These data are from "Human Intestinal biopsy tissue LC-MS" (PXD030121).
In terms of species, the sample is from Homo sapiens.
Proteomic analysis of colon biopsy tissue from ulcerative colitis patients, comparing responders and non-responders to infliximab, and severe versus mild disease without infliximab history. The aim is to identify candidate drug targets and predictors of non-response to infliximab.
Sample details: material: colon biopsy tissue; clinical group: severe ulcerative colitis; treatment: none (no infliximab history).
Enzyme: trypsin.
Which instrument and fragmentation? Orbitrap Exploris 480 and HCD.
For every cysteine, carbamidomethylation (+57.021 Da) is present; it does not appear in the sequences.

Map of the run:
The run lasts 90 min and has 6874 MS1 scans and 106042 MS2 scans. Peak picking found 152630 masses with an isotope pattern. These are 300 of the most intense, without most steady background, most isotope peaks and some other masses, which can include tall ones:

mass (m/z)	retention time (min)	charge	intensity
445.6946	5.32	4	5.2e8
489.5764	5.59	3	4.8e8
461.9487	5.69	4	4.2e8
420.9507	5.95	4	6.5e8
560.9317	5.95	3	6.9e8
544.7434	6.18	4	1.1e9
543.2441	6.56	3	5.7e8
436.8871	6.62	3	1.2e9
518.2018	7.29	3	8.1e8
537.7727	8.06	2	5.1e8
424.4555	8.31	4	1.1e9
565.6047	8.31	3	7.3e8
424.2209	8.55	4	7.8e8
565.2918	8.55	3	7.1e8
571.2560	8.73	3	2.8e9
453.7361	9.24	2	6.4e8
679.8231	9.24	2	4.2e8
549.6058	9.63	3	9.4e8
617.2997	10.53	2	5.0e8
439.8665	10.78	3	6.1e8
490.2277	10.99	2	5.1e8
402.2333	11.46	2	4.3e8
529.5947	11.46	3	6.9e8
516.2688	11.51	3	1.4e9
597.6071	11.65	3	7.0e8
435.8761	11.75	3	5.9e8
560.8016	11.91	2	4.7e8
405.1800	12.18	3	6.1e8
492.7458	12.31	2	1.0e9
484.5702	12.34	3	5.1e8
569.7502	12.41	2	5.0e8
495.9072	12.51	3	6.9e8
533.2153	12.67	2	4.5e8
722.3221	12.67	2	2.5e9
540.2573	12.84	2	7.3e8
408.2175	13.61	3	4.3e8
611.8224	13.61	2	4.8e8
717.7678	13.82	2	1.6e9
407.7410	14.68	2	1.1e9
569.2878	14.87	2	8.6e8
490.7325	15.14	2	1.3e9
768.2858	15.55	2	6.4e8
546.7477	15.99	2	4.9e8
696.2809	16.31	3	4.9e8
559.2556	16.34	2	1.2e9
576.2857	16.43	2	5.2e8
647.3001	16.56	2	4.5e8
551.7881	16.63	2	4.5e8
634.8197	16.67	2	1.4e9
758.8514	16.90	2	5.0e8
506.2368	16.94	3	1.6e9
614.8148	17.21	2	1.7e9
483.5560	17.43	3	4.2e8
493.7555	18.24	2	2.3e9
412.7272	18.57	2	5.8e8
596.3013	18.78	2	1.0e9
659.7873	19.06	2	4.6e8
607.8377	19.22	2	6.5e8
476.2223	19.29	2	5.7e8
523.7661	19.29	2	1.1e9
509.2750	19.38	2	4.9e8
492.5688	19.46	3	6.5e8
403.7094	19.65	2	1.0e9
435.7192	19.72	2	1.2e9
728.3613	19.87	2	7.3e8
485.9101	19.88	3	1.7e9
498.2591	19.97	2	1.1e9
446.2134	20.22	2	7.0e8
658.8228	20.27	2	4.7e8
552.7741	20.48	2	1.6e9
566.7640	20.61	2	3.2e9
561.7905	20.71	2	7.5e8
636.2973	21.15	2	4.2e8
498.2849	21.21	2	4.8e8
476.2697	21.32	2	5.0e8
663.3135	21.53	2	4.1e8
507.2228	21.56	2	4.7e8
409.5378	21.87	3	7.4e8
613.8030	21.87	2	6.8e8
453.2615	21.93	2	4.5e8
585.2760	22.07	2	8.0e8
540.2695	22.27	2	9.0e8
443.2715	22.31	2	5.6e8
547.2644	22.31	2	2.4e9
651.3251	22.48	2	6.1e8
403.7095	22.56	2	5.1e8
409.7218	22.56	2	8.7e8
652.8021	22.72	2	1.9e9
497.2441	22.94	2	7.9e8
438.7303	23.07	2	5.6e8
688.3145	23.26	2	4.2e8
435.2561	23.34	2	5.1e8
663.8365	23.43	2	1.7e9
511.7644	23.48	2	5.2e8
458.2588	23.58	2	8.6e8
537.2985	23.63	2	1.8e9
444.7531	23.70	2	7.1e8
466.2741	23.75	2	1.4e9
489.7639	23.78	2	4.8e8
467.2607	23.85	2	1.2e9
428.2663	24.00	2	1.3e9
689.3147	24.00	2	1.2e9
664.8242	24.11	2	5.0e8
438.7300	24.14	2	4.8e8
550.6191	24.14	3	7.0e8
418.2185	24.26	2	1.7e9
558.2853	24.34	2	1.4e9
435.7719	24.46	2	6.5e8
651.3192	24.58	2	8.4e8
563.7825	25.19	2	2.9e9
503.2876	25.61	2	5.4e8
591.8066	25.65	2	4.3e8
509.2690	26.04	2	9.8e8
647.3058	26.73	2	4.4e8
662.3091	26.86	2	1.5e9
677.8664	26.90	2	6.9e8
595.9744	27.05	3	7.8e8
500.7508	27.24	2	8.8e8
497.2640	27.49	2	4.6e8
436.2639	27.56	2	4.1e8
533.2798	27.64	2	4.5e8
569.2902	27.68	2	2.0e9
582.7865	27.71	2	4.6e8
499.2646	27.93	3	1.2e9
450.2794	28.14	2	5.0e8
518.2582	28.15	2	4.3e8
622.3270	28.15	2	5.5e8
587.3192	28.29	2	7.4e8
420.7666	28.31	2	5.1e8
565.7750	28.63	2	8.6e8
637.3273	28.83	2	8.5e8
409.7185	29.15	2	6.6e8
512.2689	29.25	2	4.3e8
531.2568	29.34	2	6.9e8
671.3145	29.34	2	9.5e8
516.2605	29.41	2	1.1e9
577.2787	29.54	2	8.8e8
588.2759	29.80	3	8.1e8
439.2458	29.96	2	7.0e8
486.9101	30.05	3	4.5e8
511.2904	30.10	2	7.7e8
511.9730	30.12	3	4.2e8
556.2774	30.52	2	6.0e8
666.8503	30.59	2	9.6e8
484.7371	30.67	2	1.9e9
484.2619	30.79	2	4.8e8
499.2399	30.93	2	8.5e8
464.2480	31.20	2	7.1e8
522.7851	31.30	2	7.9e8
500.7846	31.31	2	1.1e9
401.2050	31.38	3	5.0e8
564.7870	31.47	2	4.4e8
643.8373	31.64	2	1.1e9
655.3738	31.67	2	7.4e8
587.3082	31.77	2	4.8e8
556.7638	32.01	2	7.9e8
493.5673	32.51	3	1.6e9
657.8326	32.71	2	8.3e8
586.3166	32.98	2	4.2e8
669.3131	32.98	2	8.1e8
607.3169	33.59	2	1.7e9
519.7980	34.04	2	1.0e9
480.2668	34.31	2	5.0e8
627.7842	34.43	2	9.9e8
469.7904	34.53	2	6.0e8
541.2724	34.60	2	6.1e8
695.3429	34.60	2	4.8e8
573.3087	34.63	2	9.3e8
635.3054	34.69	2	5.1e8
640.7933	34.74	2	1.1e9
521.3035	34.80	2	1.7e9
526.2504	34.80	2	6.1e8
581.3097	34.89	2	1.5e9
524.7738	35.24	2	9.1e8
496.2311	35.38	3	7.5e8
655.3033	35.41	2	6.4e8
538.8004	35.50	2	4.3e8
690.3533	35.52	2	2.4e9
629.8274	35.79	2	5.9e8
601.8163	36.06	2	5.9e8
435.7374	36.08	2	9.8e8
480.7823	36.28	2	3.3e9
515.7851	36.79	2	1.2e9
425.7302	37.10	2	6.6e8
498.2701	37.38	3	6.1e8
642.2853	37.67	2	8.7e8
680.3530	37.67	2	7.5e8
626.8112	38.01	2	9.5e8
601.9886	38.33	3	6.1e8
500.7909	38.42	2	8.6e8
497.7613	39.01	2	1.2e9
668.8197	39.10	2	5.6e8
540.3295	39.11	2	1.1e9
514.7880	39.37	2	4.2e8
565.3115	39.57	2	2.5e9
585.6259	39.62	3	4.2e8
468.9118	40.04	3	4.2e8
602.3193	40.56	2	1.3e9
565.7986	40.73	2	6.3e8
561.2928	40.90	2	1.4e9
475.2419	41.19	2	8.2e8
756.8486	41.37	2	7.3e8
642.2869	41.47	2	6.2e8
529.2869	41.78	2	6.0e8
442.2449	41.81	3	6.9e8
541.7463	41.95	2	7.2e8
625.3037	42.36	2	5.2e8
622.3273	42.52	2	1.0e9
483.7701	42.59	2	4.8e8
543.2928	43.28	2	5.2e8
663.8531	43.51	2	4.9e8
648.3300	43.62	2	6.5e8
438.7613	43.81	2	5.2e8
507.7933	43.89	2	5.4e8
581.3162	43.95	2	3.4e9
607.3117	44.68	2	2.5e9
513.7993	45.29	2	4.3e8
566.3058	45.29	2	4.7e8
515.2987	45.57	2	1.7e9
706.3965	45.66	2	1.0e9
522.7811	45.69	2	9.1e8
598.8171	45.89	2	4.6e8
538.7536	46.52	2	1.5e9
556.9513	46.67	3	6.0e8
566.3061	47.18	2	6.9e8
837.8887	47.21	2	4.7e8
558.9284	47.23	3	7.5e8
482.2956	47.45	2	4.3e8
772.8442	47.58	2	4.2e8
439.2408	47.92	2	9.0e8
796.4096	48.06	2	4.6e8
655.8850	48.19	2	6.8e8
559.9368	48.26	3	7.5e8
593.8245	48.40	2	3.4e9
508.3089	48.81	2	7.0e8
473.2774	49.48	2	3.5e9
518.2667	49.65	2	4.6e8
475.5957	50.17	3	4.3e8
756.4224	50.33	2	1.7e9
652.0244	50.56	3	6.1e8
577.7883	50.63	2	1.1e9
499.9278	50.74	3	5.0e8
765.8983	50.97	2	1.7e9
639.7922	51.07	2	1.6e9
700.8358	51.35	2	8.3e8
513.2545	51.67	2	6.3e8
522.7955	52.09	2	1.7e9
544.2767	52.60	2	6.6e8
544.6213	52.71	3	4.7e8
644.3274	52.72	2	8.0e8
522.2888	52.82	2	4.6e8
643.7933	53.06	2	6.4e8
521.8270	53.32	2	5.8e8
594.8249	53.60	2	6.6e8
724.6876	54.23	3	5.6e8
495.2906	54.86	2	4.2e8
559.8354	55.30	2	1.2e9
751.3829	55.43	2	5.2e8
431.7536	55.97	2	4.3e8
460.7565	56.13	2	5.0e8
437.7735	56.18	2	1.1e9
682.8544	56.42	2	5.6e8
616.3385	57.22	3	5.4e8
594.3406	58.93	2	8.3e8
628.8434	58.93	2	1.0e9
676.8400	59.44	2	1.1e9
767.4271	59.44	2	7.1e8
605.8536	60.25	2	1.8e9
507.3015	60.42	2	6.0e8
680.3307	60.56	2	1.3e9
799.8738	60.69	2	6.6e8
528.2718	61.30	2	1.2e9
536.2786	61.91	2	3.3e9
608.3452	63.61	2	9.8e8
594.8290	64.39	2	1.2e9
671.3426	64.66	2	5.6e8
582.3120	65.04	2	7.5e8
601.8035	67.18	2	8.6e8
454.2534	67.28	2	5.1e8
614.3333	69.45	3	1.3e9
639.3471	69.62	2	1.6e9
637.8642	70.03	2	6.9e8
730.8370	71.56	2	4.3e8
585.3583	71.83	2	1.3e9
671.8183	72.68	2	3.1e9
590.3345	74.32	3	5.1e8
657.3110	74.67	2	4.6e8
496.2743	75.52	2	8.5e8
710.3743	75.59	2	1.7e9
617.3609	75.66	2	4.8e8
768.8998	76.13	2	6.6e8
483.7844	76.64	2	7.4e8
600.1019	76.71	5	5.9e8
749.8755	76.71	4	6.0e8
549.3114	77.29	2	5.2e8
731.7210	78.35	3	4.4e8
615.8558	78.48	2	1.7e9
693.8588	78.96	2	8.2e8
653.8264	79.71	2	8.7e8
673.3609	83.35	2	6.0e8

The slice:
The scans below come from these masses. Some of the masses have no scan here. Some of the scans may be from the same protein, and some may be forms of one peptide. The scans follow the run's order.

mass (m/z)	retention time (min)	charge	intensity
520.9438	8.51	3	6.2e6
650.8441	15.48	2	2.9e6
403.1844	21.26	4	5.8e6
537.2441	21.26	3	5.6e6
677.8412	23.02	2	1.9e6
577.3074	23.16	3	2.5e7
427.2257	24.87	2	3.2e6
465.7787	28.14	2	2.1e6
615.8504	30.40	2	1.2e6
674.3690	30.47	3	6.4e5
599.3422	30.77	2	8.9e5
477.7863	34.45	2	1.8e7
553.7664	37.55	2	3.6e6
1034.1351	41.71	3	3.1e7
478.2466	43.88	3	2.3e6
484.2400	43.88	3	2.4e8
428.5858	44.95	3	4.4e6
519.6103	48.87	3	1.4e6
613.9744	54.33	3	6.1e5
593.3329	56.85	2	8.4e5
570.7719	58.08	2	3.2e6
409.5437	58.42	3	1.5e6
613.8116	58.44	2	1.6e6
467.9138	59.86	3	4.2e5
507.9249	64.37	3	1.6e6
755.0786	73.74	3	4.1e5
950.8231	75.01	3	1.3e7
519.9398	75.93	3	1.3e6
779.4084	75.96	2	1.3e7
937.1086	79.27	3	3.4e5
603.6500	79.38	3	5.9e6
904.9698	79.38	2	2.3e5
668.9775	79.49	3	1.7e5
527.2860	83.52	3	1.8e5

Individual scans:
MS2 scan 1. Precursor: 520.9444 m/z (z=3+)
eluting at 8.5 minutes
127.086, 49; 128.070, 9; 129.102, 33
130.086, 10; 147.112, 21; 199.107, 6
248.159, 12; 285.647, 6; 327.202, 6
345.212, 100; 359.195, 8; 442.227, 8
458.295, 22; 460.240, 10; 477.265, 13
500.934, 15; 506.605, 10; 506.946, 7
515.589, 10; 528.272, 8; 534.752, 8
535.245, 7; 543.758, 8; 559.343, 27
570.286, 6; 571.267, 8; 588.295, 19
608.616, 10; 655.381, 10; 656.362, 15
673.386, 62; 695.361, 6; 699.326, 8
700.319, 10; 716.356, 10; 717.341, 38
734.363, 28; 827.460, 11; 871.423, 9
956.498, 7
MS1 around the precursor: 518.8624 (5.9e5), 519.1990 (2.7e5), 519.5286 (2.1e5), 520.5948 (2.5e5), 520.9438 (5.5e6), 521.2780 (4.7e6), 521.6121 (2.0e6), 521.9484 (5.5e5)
Marked peaks:
| m/z | ion |
|---|---|
| 147.112 | y1 |
| 248.159 | y2 |
| 345.212 | y3 |
| 458.295 | y4 |
| 559.343 | y5 |
| 673.386 | y6 |
| 359.195 | b3 |
| 460.240 | b4 |
| 588.295 | b5 |
| 717.341 | b6 |
| 129.102 | y1-H2O |
| 130.086 | y1-NH3 |
| 327.202 | y3-H2O |
| 655.381 | y6-H2O |
| 656.362 | y6-NH3 |
| 827.460 | y7-NH3 |
| 956.498 | y8-NH3 |
| 442.227 | b4-H2O |
| 570.286 | b5-H2O |
| 571.267 | b5-NH3 |
| 285.647 | b5-H2O²⁺ |
| 699.326 | b6-H2O |
| 700.319 | b6-NH3 |
| 543.758 | b9-NH3²⁺ |
| 199.107 | internal PT |
Shortlist: {"KTETQEK(carb)NTLPTK": 0.90}

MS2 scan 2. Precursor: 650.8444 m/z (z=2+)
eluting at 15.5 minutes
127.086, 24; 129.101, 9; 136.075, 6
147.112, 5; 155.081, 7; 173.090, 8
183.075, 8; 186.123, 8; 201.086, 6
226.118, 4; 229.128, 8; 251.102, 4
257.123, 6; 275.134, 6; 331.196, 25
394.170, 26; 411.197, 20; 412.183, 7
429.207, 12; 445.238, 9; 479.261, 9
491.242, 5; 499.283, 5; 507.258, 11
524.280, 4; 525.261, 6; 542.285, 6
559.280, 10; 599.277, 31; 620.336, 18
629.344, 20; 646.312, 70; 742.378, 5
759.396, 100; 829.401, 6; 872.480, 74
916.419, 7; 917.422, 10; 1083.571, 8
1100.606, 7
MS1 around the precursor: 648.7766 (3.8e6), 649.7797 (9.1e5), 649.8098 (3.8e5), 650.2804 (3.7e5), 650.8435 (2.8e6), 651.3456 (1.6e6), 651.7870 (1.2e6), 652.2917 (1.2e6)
Marked peaks: -
Shortlist: not identified

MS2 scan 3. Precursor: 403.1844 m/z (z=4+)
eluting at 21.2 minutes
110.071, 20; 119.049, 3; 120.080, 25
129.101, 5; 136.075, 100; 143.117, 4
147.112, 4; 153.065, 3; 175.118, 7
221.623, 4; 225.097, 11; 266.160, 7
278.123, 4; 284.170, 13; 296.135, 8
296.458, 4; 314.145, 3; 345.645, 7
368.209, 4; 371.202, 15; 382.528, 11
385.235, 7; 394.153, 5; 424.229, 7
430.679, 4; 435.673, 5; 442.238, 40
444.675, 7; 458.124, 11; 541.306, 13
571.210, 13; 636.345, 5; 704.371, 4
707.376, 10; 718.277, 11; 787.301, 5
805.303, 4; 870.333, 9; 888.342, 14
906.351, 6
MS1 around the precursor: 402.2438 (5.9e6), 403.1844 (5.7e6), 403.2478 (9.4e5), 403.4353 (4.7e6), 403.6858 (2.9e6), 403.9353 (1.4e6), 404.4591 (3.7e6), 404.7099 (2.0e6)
Marked peaks:
| m/z | ion |
|---|---|
| 147.112 | y1 |
| 284.170 | y2 |
| 371.202 | y3 |
| 442.238 | y4 |
| 221.623 | y4²⁺ |
| 541.306 | y5 |
| 704.371 | y6 |
| 458.124 | b3 |
| 571.210 | b4 |
| 718.277 | b5 |
| 805.303 | b6 |
| 906.351 | b7 |
| 129.101 | y1-H2O |
| 266.160 | y2-H2O |
| 424.229 | y4-H2O |
| 787.301 | b6-H2O |
| 394.153 | b6-H2O²⁺ |
| 888.342 | b7-H2O |
| 444.675 | b7-H2O²⁺ |
| 225.097 | internal SH |
| 278.123 | internal ASH-H2O |
| 296.135 | internal ASH |
| 110.071 | immonium H |
| 120.080 | immonium F |
| 136.075 | immonium Y |
Shortlist: {"CCHLFSTYVASHK": 0.99}

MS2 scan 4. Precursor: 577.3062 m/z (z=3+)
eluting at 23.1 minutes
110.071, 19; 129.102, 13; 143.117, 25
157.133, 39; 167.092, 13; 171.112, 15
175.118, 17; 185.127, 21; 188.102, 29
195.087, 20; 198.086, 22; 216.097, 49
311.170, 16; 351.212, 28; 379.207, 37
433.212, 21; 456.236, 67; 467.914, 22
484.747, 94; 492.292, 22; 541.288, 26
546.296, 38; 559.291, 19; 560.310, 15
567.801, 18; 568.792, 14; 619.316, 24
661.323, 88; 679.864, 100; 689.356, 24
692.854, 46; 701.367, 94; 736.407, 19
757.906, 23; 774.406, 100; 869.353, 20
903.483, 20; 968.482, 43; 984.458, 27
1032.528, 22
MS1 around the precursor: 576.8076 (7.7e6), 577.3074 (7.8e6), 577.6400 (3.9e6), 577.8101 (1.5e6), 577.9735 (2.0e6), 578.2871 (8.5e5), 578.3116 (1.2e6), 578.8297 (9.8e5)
Marked peaks:
| m/z | ion |
|---|---|
| 175.118 | y1 |
| 560.310 | y4 |
| 689.356 | y5 |
| 903.483 | y7 |
| 1032.528 | y8 |
| 701.367 | y11²⁺ |
| 467.914 | y11³⁺ |
| 757.906 | y12²⁺ |
| 216.097 | b2 |
| 692.854 | y11-NH3²⁺ |
| 198.086 | b2-H2O |
| 311.170 | b3-H2O |
| 188.102 | a2 |
Shortlist: {"NTLPTK(carb)ETIEQEKR": 0.85}

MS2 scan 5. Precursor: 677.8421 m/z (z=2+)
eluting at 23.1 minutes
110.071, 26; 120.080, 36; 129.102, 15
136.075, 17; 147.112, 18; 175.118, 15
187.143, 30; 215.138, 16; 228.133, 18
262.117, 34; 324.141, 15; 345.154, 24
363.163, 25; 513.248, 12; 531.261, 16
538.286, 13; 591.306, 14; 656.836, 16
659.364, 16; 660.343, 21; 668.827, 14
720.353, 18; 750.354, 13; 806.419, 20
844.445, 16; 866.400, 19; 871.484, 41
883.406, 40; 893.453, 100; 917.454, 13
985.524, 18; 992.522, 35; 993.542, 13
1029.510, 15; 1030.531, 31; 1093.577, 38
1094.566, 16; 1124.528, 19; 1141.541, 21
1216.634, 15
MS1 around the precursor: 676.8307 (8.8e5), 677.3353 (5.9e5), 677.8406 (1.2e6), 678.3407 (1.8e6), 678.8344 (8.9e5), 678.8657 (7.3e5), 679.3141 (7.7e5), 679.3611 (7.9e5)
Marked peaks:
| m/z | ion |
|---|---|
| 147.112 | y1 |
| 806.419 | y8 |
| 893.453 | y9 |
| 992.522 | y10 |
| 1093.577 | y11 |
| 262.117 | b2 |
| 363.163 | b3 |
| 129.102 | y1-H2O |
| 659.364 | y7-H2O |
| 538.286 | y11-H2O²⁺ |
| 345.154 | b3-H2O |
| 531.261 | b5-H2O |
| 187.143 | internal TL-CO |
| 215.138 | internal TL |
| 120.080 | immonium F |
Shortlist: {"FNTVSESGTATLK": 0.90}

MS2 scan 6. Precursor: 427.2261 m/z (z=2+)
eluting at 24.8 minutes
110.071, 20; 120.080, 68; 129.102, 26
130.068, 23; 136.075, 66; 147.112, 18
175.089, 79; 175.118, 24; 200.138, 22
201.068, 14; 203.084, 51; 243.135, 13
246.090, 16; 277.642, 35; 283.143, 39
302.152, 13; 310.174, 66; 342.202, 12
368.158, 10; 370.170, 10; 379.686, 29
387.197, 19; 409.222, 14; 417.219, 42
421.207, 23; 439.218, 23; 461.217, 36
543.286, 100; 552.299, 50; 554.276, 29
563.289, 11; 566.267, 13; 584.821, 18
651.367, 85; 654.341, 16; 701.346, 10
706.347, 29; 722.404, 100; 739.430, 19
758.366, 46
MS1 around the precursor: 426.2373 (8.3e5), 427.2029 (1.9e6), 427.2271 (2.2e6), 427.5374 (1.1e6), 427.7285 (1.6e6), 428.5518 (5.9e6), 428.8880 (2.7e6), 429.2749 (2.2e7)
Marked peaks:
| m/z | ion |
|---|---|
| 147.112 | y1 |
| 310.174 | y2 |
| 439.218 | y3 |
| 552.299 | y4 |
| 651.367 | y5 |
| 722.404 | y6 |
| 203.084 | b2 |
| 302.152 | b3 |
| 129.102 | y1-H2O |
| 421.207 | y3-H2O |
| 175.089 | a2 |
| 342.202 | internal VIE |
| 136.075 | immonium Y |
Shortlist: {"MAVIEYK": 0.99}
Likely co-fragmented peptide: MNLYGFHGGQR [z=3] - y1 175.118, b2 246.090, y4 417.219, y5 554.276, y6 701.346, y7 758.366

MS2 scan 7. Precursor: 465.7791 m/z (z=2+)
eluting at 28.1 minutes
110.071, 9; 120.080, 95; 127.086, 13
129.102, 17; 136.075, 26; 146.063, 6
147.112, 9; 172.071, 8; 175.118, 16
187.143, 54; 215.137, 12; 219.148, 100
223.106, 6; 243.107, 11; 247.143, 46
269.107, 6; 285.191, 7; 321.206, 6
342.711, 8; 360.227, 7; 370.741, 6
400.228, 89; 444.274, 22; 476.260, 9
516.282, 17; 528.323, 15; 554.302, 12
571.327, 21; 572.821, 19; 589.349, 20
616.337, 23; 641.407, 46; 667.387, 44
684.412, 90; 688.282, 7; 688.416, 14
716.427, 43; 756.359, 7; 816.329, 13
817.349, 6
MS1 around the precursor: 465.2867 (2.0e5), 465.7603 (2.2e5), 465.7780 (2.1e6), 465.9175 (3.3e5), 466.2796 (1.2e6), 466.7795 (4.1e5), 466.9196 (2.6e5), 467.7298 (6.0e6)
Marked peaks:
| m/z | ion |
|---|---|
| 175.118 | y1 |
| 400.228 | y3 |
| 571.327 | y4 |
| 684.412 | y5 |
| 342.711 | y5²⁺ |
| 247.143 | b2 |
| 360.227 | b3 |
| 554.302 | y4-NH3 |
| 667.387 | y5-NH3 |
| 219.148 | a2 |
| 285.191 | internal LK(carb) |
| 120.080 | immonium F |
Shortlist: {"FVLK(carb)PQR": 0.90}

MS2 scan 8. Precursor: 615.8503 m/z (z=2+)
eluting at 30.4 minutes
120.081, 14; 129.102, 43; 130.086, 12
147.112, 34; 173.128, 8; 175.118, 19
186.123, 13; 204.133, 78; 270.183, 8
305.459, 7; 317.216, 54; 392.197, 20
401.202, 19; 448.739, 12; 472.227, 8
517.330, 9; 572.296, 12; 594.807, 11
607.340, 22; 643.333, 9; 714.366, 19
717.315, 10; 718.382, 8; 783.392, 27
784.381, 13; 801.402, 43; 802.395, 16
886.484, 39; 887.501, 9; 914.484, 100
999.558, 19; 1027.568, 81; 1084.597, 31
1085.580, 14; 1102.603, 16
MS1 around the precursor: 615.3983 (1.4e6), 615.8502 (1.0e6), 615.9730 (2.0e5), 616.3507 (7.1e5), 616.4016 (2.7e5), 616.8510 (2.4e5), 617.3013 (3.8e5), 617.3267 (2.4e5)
Marked peaks:
| m/z | ion |
|---|---|
| 147.112 | y1 |
| 204.133 | y2 |
| 317.216 | y3 |
| 517.330 | y5 |
| 572.296 | b5 |
| 643.333 | b6 |
| 714.366 | b7 |
| 801.402 | b8 |
| 401.202 | b8²⁺ |
| 914.484 | b9 |
| 1027.568 | b10 |
| 1084.597 | b11 |
| 129.102 | y1-H2O |
| 130.086 | y1-NH3 |
| 186.123 | y2-H2O |
| 783.392 | b8-H2O |
| 784.381 | b8-NH3 |
| 392.197 | b8-H2O²⁺ |
| 448.739 | b9-H2O²⁺ |
| 886.484 | a9 |
| 607.340 | precursor-NH3²⁺ |
Shortlist: {"RLCAAAASILGK": 0.99}

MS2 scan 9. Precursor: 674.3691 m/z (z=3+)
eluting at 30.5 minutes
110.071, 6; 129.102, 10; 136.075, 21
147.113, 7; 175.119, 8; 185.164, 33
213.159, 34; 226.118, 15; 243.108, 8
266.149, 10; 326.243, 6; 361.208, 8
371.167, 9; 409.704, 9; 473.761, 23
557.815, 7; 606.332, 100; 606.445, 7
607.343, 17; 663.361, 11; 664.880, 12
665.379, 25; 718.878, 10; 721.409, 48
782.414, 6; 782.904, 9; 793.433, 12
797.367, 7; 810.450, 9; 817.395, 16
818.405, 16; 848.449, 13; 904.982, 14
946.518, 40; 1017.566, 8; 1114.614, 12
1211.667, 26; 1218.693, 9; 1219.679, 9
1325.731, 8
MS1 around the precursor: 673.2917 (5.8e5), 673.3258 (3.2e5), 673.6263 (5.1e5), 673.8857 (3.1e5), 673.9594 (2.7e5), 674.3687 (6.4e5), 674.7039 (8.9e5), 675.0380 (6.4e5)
Marked peaks:
| m/z | ion |
|---|---|
| 175.119 | y1 |
| 721.409 | y6 |
| 361.208 | y6²⁺ |
| 946.518 | y8 |
| 473.761 | y8²⁺ |
| 1017.566 | y9 |
| 1114.614 | y10 |
| 557.815 | y10²⁺ |
| 1211.667 | y11 |
| 606.332 | y11²⁺ |
| 1325.731 | y12 |
| 663.361 | y12²⁺ |
| 848.449 | y15²⁺ |
| 904.982 | y16²⁺ |
| 213.159 | b2 |
| 326.243 | b3 |
| 810.450 | b7 |
| 607.343 | y5-NH3 |
| 718.878 | y13-NH3²⁺ |
| 782.904 | y14-NH3²⁺ |
| 793.433 | b7-NH3 |
| 185.164 | a2 |
| 226.118 | internal PQ |
| 243.108 | internal NQ |
| 266.149 | internal PPA |
| 371.167 | internal NQQ |
| 110.071 | immonium H |
Shortlist: {"VLLNQQNPPAPQPQHLAR": 0.99}

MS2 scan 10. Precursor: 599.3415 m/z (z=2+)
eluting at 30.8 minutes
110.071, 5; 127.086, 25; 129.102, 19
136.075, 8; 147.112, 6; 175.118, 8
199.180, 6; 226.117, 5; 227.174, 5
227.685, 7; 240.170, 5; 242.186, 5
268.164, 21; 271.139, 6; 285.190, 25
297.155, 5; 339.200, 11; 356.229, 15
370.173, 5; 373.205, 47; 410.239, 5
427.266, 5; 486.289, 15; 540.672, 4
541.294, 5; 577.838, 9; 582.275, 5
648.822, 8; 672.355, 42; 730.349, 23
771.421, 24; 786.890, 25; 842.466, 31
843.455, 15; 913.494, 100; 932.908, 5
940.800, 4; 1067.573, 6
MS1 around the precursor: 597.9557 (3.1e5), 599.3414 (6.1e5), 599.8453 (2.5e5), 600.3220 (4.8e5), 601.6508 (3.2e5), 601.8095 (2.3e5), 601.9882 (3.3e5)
Marked peaks:
| m/z | ion |
|---|---|
| 147.112 | y1 |
| 373.205 | y3 |
| 486.289 | y4 |
| 672.355 | y6 |
| 771.421 | y7 |
| 842.466 | y8 |
| 913.494 | y9 |
| 285.190 | b2 |
| 356.229 | b3 |
| 427.266 | b4 |
| 129.102 | y1-H2O |
| 1067.573 | y10-NH3 |
| 268.164 | b2-NH3 |
| 339.200 | b3-NH3 |
| 410.239 | b4-NH3 |
Shortlist: {"LK(carb)AAVGELPEK": 0.90}

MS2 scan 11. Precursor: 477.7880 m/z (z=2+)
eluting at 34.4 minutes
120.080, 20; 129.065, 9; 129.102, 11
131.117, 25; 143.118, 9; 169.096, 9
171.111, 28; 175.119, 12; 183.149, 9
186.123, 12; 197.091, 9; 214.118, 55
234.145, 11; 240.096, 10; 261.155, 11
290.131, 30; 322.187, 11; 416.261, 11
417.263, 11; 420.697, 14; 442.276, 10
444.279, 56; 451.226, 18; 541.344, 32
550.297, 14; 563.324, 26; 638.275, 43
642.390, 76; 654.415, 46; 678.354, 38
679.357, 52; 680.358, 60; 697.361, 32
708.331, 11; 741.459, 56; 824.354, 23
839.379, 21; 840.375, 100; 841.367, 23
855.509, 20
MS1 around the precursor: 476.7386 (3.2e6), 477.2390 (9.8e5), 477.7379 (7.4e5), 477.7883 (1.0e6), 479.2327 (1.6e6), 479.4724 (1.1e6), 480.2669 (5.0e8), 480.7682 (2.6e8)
Marked peaks:
| m/z | ion |
|---|---|
| 442.276 | y4 |
| 541.344 | y5 |
| 642.390 | y6 |
| 741.459 | y7 |
| 855.509 | y8 |
| 214.118 | b2 |
| 171.111 | y2-H2O |
| 197.091 | b2-NH3 |
| 186.123 | a2 |
Shortlist: {"VNVTVRPGL": 0.99}

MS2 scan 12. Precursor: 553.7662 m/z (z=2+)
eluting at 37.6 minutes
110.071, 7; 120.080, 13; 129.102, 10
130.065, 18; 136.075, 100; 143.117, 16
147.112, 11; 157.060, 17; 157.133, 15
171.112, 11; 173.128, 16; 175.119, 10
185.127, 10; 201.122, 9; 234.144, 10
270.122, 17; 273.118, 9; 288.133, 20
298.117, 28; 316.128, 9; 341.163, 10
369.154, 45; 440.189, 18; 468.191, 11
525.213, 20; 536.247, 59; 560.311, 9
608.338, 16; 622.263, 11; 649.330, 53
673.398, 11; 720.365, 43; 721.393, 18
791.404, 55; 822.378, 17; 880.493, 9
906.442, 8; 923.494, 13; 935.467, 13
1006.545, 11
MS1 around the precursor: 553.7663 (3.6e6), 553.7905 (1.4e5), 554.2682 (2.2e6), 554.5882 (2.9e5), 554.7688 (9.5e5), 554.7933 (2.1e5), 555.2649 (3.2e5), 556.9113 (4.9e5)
Marked peaks:
| m/z | ion |
|---|---|
| 147.112 | y1 |
| 234.144 | y2 |
| 536.247 | y5 |
| 649.330 | y6 |
| 720.365 | y7 |
| 791.404 | y8 |
| 316.128 | b2 |
| 129.102 | y1-H2O |
| 298.117 | b2-H2O |
| 369.154 | b3-H2O |
| 440.189 | b4-H2O |
| 288.133 | a2 |
| 143.117 | internal LG-CO |
| 157.133 | internal AL-CO |
| 171.112 | internal LG |
| 185.127 | internal AL |
Shortlist: {"EWAALGNMSK": 0.99}

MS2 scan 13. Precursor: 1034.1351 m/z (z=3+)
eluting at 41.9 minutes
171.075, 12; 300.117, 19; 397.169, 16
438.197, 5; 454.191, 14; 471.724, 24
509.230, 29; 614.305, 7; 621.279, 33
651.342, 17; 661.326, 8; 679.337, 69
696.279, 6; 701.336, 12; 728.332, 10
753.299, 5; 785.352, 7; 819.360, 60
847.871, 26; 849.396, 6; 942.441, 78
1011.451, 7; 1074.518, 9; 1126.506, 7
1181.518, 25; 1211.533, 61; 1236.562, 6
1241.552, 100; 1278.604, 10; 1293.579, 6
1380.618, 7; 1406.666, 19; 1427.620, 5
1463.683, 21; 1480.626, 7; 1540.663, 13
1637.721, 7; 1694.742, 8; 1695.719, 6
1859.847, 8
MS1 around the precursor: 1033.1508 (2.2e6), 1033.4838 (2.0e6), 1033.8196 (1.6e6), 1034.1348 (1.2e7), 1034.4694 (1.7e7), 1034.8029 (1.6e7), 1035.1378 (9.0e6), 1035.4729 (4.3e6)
Marked peaks: -
Shortlist: none found

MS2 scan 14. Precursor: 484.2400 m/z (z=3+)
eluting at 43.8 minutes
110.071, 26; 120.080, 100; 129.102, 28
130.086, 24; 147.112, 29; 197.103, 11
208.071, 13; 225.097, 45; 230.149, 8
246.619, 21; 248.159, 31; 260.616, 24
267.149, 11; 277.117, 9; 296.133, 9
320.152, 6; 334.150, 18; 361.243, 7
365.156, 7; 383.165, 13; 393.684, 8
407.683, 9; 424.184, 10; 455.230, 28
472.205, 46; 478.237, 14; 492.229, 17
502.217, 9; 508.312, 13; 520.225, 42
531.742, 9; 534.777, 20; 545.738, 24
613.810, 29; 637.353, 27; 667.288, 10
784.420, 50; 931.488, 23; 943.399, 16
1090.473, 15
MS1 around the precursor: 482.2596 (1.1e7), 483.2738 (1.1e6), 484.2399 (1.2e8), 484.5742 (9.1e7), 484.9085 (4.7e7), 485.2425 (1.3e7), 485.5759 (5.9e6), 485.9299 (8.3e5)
Marked peaks:
| m/z | ion |
|---|---|
| 147.112 | y1 |
| 248.159 | y2 |
| 361.243 | y3 |
| 508.312 | y4 |
| 637.353 | y5 |
| 784.420 | y6 |
| 931.488 | y7 |
| 534.777 | y8²⁺ |
| 613.810 | y10²⁺ |
| 455.230 | y11³⁺ |
| 225.097 | b2 |
| 383.165 | b4 |
| 520.225 | b5 |
| 260.616 | b5²⁺ |
| 667.288 | b6 |
| 334.150 | b6²⁺ |
| 407.683 | b7²⁺ |
| 943.399 | b8 |
| 472.205 | b8²⁺ |
| 1090.473 | b9 |
| 545.738 | b9²⁺ |
| 129.102 | y1-H2O |
| 130.086 | y1-NH3 |
| 230.149 | y2-H2O |
| 365.156 | b4-H2O |
| 502.217 | b5-H2O |
| 197.103 | a2 |
| 492.229 | a5 |
| 478.237 | precursor-H2O³⁺ |
| 277.117 | internal FE |
| 296.133 | internal HSA |
| 424.184 | internal FFE |
| 110.071 | immonium H |
| 120.080 | immonium F |
Shortlist: {"SHSAHFFEFLTK": 0.99}

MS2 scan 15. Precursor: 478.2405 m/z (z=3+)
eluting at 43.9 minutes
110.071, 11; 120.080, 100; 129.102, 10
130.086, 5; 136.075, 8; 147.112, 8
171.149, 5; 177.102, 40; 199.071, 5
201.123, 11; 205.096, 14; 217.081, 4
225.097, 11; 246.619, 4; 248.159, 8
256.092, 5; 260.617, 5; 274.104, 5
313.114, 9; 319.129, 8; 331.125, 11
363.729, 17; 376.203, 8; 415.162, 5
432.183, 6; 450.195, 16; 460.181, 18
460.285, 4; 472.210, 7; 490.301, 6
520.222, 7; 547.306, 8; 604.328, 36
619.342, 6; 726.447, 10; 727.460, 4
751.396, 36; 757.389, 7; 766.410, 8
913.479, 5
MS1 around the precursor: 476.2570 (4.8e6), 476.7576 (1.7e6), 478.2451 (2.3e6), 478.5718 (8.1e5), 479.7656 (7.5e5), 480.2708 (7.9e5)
Marked peaks:
| m/z | ion |
|---|---|
| 147.112 | y1 |
| 490.301 | y4 |
| 619.342 | y5 |
| 766.410 | y6 |
| 913.479 | y7 |
| 225.097 | b2 |
| 520.222 | b5 |
| 260.617 | b5²⁺ |
| 472.210 | b8²⁺ |
| 129.102 | y1-H2O |
| 130.086 | y1-NH3 |
| 110.071 | immonium H |
| 120.080 | immonium F |
Shortlist: {"SHSAHFFEFLT(-h2o)K": 0.40, "SHSAHFFE(-h2o)FLTK": 0.15}
The site of the modification is ambiguous.

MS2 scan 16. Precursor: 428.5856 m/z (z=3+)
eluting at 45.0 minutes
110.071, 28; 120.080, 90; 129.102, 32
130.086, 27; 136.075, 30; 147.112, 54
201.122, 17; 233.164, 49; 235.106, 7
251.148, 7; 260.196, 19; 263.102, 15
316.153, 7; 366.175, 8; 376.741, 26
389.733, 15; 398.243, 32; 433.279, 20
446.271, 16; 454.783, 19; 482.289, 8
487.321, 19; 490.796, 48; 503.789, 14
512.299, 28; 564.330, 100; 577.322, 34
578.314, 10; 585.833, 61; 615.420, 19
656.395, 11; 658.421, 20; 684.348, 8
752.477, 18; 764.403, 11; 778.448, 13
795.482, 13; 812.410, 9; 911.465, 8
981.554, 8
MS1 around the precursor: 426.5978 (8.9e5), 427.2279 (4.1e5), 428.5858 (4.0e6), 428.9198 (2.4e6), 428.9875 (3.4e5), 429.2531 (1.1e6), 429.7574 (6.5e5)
Marked peaks:
| m/z | ion |
|---|---|
| 147.112 | y1 |
| 260.196 | y2 |
| 487.321 | y4 |
| 658.421 | y5 |
| 795.482 | y6 |
| 398.243 | y6²⁺ |
| 454.783 | y7²⁺ |
| 512.299 | y8²⁺ |
| 585.833 | y9²⁺ |
| 129.102 | y1-H2O |
| 130.086 | y1-NH3 |
| 778.448 | y6-NH3 |
| 389.733 | y6-NH3²⁺ |
| 446.271 | y7-NH3²⁺ |
| 503.789 | y8-NH3²⁺ |
| 577.322 | y9-NH3²⁺ |
| 233.164 | a2 |
| 235.106 | internal FD-CO |
| 251.148 | internal IH |
| 263.102 | internal FD |
| 366.175 | internal DIH |
| 110.071 | immonium H |
| 120.080 | immonium F |
Shortlist: {"LFDIHK(carb)QVLK": 0.80, "(carb)-LFDIHKQVLK": 0.05}
The site of the modification is ambiguous.

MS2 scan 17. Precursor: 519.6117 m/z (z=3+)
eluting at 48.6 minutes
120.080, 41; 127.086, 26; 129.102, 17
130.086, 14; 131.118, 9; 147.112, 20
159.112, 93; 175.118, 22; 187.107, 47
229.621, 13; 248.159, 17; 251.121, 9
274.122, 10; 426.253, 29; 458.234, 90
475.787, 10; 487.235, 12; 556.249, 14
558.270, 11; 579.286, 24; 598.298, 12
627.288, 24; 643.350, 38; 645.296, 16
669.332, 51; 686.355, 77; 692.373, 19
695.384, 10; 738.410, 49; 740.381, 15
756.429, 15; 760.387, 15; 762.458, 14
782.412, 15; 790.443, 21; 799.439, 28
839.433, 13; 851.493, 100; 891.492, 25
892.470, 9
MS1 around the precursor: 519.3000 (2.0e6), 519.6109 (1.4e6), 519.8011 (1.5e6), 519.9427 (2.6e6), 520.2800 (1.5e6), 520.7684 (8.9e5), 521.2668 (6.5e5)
Marked peaks:
| m/z | ion |
|---|---|
| 175.118 | y1 |
| 458.234 | y4 |
| 229.621 | y4²⁺ |
| 686.355 | y6 |
| 799.439 | y7 |
| 274.122 | b2 |
| 487.235 | b5 |
| 558.270 | b6 |
| 645.296 | b7 |
| 669.332 | y6-NH3 |
| 782.412 | y7-NH3 |
| 627.288 | b7-H2O |
| 740.381 | b8-H2O |
Shortlist: {"LCAAAASILGK(carb)PADR": 0.90}

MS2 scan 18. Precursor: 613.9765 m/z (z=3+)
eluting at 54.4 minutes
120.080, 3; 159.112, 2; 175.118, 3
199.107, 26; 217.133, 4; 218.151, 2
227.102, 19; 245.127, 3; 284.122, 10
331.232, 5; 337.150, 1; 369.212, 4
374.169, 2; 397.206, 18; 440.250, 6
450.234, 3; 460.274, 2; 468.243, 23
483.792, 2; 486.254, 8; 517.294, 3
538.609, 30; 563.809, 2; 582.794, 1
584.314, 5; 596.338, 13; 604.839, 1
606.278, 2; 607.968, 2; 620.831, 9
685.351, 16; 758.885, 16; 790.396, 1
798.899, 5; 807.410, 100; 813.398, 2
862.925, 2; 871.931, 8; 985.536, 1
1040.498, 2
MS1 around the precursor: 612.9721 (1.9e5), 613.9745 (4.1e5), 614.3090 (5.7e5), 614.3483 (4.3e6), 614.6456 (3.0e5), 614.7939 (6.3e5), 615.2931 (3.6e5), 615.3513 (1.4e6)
Marked peaks:
| m/z | ion |
|---|---|
| 175.118 | y1 |
| 584.314 | y6 |
| 483.792 | y9²⁺ |
| 563.809 | y10²⁺ |
| 620.831 | y11²⁺ |
| 685.351 | y12²⁺ |
| 758.885 | y13²⁺ |
| 807.410 | y14²⁺ |
| 538.609 | y14³⁺ |
| 871.931 | y15²⁺ |
| 227.102 | b2 |
| 798.899 | y14-NH3²⁺ |
| 862.925 | y15-H2O²⁺ |
| 199.107 | a2 |
| 607.968 | precursor-H2O³⁺ |
| 217.133 | internal PF-CO |
| 245.127 | internal PF |
| 374.169 | internal EPF |
| 120.080 | immonium F |
Shortlist: {"PEPFENCLLRPGSPAR": 0.99}

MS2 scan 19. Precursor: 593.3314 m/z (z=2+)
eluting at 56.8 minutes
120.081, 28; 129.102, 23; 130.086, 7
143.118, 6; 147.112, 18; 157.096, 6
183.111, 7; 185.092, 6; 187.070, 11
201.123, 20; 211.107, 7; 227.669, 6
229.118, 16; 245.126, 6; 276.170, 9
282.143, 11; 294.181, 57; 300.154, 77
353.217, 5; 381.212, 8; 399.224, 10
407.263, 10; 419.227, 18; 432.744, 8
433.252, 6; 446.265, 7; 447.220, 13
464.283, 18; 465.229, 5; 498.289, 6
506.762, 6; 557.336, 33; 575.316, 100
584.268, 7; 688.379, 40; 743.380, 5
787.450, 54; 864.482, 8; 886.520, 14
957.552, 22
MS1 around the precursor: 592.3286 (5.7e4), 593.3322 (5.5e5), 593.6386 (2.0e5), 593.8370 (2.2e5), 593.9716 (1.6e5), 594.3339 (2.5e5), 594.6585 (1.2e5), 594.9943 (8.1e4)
Marked peaks:
| m/z | ion |
|---|---|
| 557.336 | y5 |
| 688.379 | y6 |
| 787.450 | y7 |
| 886.520 | y8 |
| 957.552 | y9 |
| 229.118 | b2 |
| 300.154 | b3 |
| 399.224 | b4 |
| 498.289 | b5 |
| 211.107 | b2-H2O |
| 282.143 | b3-H2O |
| 381.212 | b4-H2O |
| 201.123 | a2 |
Shortlist: {"EVAVVMPTLAR": 0.99}

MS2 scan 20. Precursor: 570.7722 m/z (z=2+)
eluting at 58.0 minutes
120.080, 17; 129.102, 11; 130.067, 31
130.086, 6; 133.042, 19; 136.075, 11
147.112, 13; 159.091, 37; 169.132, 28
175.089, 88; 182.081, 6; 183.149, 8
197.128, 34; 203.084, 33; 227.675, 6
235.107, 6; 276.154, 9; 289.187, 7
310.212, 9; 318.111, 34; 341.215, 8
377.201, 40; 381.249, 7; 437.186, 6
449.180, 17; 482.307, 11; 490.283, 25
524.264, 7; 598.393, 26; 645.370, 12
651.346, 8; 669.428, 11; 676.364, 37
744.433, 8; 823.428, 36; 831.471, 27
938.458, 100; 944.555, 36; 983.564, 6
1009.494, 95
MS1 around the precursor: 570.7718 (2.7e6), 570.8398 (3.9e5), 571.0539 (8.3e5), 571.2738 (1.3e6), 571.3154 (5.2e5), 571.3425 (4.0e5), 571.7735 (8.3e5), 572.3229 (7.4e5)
Marked peaks:
| m/z | ion |
|---|---|
| 147.112 | y1 |
| 276.154 | y2 |
| 377.201 | y3 |
| 490.283 | y4 |
| 676.364 | y5 |
| 823.428 | y6 |
| 938.458 | y7 |
| 1009.494 | y8 |
| 203.084 | b2 |
| 318.111 | b3 |
| 129.102 | y1-H2O |
| 130.086 | y1-NH3 |
| 175.089 | a2 |
| 449.180 | internal DFW |
| 120.080 | immonium F |
| 159.091 | immonium W |
Shortlist: {"MADFWLTEK": 0.99}

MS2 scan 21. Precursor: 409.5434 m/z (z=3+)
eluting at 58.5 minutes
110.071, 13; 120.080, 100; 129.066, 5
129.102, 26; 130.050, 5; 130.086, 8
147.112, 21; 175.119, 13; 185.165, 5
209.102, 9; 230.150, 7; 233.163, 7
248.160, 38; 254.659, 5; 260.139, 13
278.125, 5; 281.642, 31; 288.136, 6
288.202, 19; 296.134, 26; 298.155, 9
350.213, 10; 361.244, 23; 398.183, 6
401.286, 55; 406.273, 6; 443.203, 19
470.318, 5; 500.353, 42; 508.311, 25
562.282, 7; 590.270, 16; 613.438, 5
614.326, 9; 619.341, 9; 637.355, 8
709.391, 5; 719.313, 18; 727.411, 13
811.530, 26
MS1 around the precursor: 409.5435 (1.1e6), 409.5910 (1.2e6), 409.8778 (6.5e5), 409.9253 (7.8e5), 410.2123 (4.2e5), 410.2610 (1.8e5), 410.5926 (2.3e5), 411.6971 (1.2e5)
Compared with scan 14, the neutral mass is about 224.09 Da lighter. The peaks in common include that scan's y1, y2, y3, y4 and y5. Shifted by that mass: that scan's b5 to 296.134 (b3 here), b6 to 443.203 (b4 here), b8 to 719.313 (b6 here).
Marked peaks:
| m/z | ion |
|---|---|
| 147.112 | y1 |
| 248.160 | y2 |
| 361.244 | y3 |
| 508.311 | y4 |
| 254.659 | y4²⁺ |
| 637.355 | y5 |
| 296.134 | b3 |
| 443.203 | b4 |
| 590.270 | b5 |
| 719.313 | b6 |
| 129.102 | y1-H2O |
| 130.086 | y1-NH3 |
| 230.150 | y2-H2O |
| 619.341 | y5-H2O |
| 278.125 | b3-H2O |
| 209.102 | internal AH |
| 110.071 | immonium H |
| 120.080 | immonium F |
Shortlist: {"SAHFFEFLTK": 0.99}

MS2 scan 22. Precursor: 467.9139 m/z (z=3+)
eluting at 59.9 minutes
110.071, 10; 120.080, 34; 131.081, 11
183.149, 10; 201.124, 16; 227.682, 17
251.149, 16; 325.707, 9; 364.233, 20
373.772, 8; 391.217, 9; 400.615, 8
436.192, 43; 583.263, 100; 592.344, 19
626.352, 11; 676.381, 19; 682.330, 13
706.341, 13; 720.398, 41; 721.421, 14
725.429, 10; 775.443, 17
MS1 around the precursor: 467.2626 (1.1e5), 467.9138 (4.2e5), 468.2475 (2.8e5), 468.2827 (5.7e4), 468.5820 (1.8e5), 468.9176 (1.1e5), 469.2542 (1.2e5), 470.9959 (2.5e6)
Marked peaks:
| m/z | ion |
|---|---|
| 436.192 | y3 |
| 583.263 | y4 |
| 682.330 | y5 |
| 251.149 | b2 |
| 364.233 | b3 |
| 592.344 | b5 |
| 720.398 | b6 |
| 110.071 | immonium H |
| 120.080 | immonium F |
Shortlist: {"LHLLDQVFCTR": 0.99}

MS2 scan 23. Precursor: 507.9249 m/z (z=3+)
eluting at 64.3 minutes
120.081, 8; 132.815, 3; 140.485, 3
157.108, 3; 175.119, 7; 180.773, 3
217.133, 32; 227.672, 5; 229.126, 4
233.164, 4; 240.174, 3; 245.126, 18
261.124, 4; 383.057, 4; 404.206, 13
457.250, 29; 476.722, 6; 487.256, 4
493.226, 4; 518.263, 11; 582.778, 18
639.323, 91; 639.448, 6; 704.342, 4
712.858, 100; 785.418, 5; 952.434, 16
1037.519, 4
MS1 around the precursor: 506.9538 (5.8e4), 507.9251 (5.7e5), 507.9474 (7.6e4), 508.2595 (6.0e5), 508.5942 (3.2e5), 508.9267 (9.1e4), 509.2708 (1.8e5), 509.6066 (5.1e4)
Marked peaks:
| m/z | ion |
|---|---|
| 175.119 | y1 |
| 457.250 | y4 |
| 229.126 | y4²⁺ |
| 785.418 | y7 |
| 518.263 | y9²⁺ |
| 582.778 | y10²⁺ |
| 639.323 | y11²⁺ |
| 712.858 | y12²⁺ |
| 245.126 | b2 |
| 487.256 | b4 |
| 952.434 | b8 |
| 157.108 | y1-H2O |
| 704.342 | y12-NH3²⁺ |
| 217.133 | a2 |
| 493.226 | internal LELD(na) |
| 120.081 | immonium F |
Shortlist: {"PFLELDTNLPANR with a sodium ion in place of a proton (+21.982 Da); the site is not settled": 0.90}

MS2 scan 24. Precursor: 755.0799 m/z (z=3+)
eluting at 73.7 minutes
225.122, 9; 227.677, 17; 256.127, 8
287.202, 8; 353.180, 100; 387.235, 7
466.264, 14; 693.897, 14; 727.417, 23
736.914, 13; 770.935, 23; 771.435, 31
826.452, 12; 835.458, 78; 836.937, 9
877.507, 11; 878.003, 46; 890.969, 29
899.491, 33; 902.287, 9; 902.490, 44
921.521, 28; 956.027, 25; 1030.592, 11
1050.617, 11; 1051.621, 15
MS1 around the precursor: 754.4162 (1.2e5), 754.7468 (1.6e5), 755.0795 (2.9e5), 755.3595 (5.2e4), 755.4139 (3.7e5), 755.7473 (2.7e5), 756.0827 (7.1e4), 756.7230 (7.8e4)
Marked peaks: -
Shortlist: unknown

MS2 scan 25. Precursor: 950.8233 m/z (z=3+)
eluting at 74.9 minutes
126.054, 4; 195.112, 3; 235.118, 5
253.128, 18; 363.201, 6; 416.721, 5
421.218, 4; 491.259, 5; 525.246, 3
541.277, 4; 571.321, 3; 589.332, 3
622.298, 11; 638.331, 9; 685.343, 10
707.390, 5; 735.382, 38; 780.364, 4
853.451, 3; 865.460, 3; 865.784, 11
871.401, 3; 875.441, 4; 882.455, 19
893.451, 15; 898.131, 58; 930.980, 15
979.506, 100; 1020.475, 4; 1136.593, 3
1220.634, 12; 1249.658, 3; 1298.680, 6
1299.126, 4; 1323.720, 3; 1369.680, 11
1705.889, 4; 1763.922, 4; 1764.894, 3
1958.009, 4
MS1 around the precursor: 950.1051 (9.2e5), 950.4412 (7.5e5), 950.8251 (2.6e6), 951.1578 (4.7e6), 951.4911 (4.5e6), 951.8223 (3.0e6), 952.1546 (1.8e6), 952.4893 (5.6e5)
Marked peaks:
| m/z | ion |
|---|---|
| 930.980 | y17²⁺ |
| 1958.009 | y18 |
| 979.506 | y18²⁺ |
| 865.784 | y24³⁺ |
| 898.131 | y25³⁺ |
| 893.451 | b9 |
| 875.441 | b9-H2O |
Shortlist: {"ASPPRSPAEPK(carb)GSALGPNPEPHLTFPR": 0.25}

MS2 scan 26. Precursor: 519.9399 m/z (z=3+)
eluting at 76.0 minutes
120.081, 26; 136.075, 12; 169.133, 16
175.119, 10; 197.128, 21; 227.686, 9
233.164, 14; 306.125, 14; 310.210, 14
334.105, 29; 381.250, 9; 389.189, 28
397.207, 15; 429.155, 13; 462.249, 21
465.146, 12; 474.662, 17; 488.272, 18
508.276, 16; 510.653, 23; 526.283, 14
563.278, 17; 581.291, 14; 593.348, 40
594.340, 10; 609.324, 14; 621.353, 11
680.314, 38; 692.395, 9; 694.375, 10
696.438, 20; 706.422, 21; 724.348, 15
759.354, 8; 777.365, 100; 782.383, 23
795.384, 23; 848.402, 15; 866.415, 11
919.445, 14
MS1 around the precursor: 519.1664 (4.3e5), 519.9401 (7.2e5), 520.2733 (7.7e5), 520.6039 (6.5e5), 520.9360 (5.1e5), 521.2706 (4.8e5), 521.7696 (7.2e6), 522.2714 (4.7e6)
Marked peaks:
| m/z | ion |
|---|---|
| 175.119 | y1 |
| 462.249 | y3 |
| 680.314 | y5 |
| 777.365 | y6 |
| 389.189 | y6²⁺ |
| 848.402 | y7 |
| 919.445 | y8 |
| 526.283 | b5 |
| 759.354 | y6-H2O |
| 508.276 | b5-H2O |
| 621.353 | b6-H2O |
| 692.395 | b7-H2O |
| 310.210 | internal LPV |
| 381.250 | internal PVIA |
Shortlist: {"ESLPVIAAPSMWTR": 0.99}

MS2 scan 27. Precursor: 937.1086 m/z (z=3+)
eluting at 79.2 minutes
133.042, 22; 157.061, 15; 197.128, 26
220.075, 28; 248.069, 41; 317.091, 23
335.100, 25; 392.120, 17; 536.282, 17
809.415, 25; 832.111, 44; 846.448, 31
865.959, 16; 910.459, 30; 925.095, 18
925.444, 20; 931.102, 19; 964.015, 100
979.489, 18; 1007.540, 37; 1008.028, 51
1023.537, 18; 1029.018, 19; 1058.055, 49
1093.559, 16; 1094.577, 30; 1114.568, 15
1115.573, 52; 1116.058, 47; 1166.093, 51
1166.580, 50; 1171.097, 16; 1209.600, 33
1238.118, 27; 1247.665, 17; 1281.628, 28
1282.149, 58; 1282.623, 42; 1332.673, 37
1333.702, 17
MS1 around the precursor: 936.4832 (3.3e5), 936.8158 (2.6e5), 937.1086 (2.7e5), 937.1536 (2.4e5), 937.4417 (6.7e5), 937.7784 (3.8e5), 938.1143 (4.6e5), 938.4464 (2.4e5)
Marked peaks:
| m/z | ion |
|---|---|
| 536.282 | y4 |
| 809.415 | y7 |
| 910.459 | y8 |
| 1023.537 | y9 |
| 1094.577 | y10 |
| 1332.673 | y12 |
| 865.959 | y16²⁺ |
| 964.015 | y18²⁺ |
| 1007.540 | y19²⁺ |
| 1058.055 | y20²⁺ |
| 1115.573 | y21²⁺ |
| 1166.093 | y22²⁺ |
| 1209.600 | y23²⁺ |
| 1238.118 | y24²⁺ |
| 1281.628 | y25²⁺ |
| 248.069 | b2 |
| 335.100 | b3 |
| 392.120 | b4 |
| 317.091 | b3-H2O |
| 133.042 | a1 |
| 220.075 | a2 |
| 931.102 | precursor-H2O³⁺ |
| 197.128 | internal PV |
Shortlist: {"CSSGSTDTSPVIDAVTHALTATTPYTR": 0.99}

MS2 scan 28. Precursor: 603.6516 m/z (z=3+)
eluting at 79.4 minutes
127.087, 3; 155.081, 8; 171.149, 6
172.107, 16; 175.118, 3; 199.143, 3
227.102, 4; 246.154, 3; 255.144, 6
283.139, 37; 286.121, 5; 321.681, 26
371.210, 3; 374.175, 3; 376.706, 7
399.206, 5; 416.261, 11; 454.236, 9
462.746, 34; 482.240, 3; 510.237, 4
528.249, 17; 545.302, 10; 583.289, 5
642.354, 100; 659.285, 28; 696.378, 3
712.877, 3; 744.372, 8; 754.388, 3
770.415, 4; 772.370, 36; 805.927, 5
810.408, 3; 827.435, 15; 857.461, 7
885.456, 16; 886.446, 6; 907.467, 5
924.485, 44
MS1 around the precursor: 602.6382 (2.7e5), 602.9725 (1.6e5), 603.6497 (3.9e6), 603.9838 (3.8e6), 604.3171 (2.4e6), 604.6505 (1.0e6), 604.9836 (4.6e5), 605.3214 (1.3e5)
Marked peaks:
| m/z | ion |
|---|---|
| 175.118 | y1 |
| 246.154 | y2 |
| 416.261 | y4 |
| 545.302 | y5 |
| 642.354 | y6 |
| 321.681 | y6²⁺ |
| 770.415 | y7 |
| 827.435 | y8 |
| 924.485 | y9 |
| 462.746 | y9²⁺ |
| 155.081 | b2 |
| 286.121 | b3 |
| 399.206 | b4 |
| 528.249 | b5 |
| 659.285 | b6 |
| 772.370 | b7 |
| 885.456 | b8 |
| 376.706 | y7-H2O²⁺ |
| 810.408 | y8-NH3 |
| 907.467 | y9-NH3 |
| 454.236 | y9-NH3²⁺ |
| 510.237 | b5-H2O |
| 127.087 | a2 |
| 371.210 | a4 |
| 744.372 | a7 |
| 857.461 | a8 |
| 227.102 | internal PE |
| 283.139 | internal PGQ |
| 374.175 | internal MLE |
Shortlist: {"PGMLEMLLPGQPEAVAR": 0.99}

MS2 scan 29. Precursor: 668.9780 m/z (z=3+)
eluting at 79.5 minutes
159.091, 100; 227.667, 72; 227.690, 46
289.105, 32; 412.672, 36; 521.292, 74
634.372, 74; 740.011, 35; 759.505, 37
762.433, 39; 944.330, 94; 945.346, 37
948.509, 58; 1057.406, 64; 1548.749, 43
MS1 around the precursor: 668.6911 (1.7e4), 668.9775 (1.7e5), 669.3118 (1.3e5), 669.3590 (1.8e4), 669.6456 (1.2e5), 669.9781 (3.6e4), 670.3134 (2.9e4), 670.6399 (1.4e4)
Marked peaks:
| m/z | ion |
|---|---|
| 521.292 | y5 |
| 634.372 | y6 |
| 762.433 | y7 |
| 948.509 | y8 |
| 944.330 | b9 |
| 1057.406 | b10 |
| 159.091 | immonium W |
Shortlist: {"DPTGMDPDDIWQLSSSLK": 0.90}

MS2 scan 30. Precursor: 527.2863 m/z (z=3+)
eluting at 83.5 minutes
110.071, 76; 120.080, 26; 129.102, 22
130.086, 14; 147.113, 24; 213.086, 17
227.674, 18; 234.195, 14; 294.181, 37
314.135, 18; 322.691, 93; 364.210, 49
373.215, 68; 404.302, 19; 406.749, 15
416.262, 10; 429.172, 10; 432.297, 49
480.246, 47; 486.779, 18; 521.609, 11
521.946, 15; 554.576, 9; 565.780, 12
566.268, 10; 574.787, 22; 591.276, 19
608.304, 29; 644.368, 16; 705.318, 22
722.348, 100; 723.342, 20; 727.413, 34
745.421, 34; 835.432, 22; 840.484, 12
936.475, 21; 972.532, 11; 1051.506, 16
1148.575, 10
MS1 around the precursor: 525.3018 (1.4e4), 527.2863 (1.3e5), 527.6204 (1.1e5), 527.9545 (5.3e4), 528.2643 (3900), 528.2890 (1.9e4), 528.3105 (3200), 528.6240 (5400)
Marked peaks:
| m/z | ion |
|---|---|
| 147.113 | y1 |
| 608.304 | y5 |
| 722.348 | y6 |
| 835.432 | y7 |
| 936.475 | y8 |
| 644.368 | b7 |
| 745.421 | b8 |
| 972.532 | b10 |
| 129.102 | y1-H2O |
| 130.086 | y1-NH3 |
| 591.276 | y5-NH3 |
| 705.318 | y6-NH3 |
| 840.484 | b9-H2O |
| 521.609 | precursor-NH3³⁺ |
| 521.946 | precursor-NH3³⁺ M+1 |
Shortlist: {"SSTVGLVTLNDM(ox)KAK": 0.90}

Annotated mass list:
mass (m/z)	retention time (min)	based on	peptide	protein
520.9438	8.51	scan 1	KTETQEK(carb)NTLPTK	TMSB10
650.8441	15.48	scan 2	no label	-
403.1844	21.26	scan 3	CCHLFSTYVASHK	ACBD3
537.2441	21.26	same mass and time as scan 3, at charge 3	CCHLFSTYVASHK	ACBD3
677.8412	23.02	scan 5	FNTVSESGTATLK	C6orf132
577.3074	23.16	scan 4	NTLPTK(carb)ETIEQEKR	TMSB10
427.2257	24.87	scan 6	MAVIEYK	MRPL17
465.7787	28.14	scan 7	FVLK(carb)PQR	GSS
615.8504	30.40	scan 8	RLCAAAASILGK	DDT (or a close relative)
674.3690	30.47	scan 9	VLLNQQNPPAPQPQHLAR	CSTF2T
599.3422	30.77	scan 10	LK(carb)AAVGELPEK	CD209 (or a close relative)
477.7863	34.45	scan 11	VNVTVRPGL	DDT (or a close relative)
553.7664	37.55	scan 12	EWAALGNMSK	ACBD3
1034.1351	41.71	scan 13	no label	-
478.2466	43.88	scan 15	SHSAHFFEFLT(-h2o)K (only a guess)	DDT (or a close relative), if the peptide is right
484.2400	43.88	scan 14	SHSAHFFEFLTK	DDT (or a close relative)
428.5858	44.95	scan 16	LFDIHK(carb)QVLK (site uncertain)	GSS
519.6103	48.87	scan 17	LCAAAASILGK(carb)PADR	DDT (or a close relative)
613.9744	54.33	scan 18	PEPFENCLLRPGSPAR	GSS
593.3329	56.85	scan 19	EVAVVMPTLAR	C6orf132
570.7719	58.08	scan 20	MADFWLTEK	MRPL17
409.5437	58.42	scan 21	SAHFFEFLTK	DDT (or a close relative)
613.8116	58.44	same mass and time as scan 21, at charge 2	SAHFFEFLTK	DDT (or a close relative)
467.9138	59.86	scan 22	LHLLDQVFCTR	FGD3
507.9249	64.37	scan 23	PFLELDTNLPANR, carrying a sodium ion in place of a proton (+21.982 Da) at an undetermined site	DDT (or a close relative)
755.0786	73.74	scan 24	no label	-
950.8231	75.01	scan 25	ASPPRSPAEPK(carb)GSALGPNPEPHLTFPR (only a guess)	C6orf132, if the peptide is right
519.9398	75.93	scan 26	ESLPVIAAPSMWTR	ACBD3
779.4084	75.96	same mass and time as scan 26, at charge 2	ESLPVIAAPSMWTR	ACBD3
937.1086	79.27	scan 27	CSSGSTDTSPVIDAVTHALTATTPYTR	BDH1
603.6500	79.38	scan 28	PGMLEMLLPGQPEAVAR	GSS
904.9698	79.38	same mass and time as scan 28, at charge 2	PGMLEMLLPGQPEAVAR	GSS
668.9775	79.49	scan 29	DPTGMDPDDIWQLSSSLK	SPCS2
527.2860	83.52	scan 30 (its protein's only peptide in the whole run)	SSTVGLVTLNDM(ox)KAK	FAM50A (rests on one peptide)

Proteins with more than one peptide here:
- Scans 1 and 4: 2 peptides of Thymosin beta-10 (TMSB10, P63313). These scans cover residues 20-40 of its 44 residues.
- Scans 3, 12 and 26: 3 peptides of Golgi resident protein GCP60 (ACBD3, Q9H3P7). These scans cover residues 145-154, 168-180 and 364-377 of its 528 residues.
- Scans 5 and 19: 2 peptides of Uncharacterized protein C6orf132 (C6orf132, Q5T0Z8). These scans cover residues 58-70 and 781-791 of its 1188 residues. Scan 25 may belong here too.
- Scans 6 and 20: 2 peptides of Large ribosomal subunit protein bL17m (MRPL17, Q9NRX2). These scans cover residues 75-83 and 120-126 of its 175 residues.
- Scans 7, 16, 18 and 28: 4 peptides of Glutathione synthetase (GSS, P48637). These scans cover residues 103-112, 314-330, 361-367 and 403-418 of its 474 residues.
- Scans 8, 11, 14, 17, 21 and 23: 6 peptides of D-dopachrome decarboxylase (DDT, P30046). These scans cover residues 2-14, 22-46 and 76-87 of its 118 residues. Each could also come from a close relative. Scan 15 may belong here too.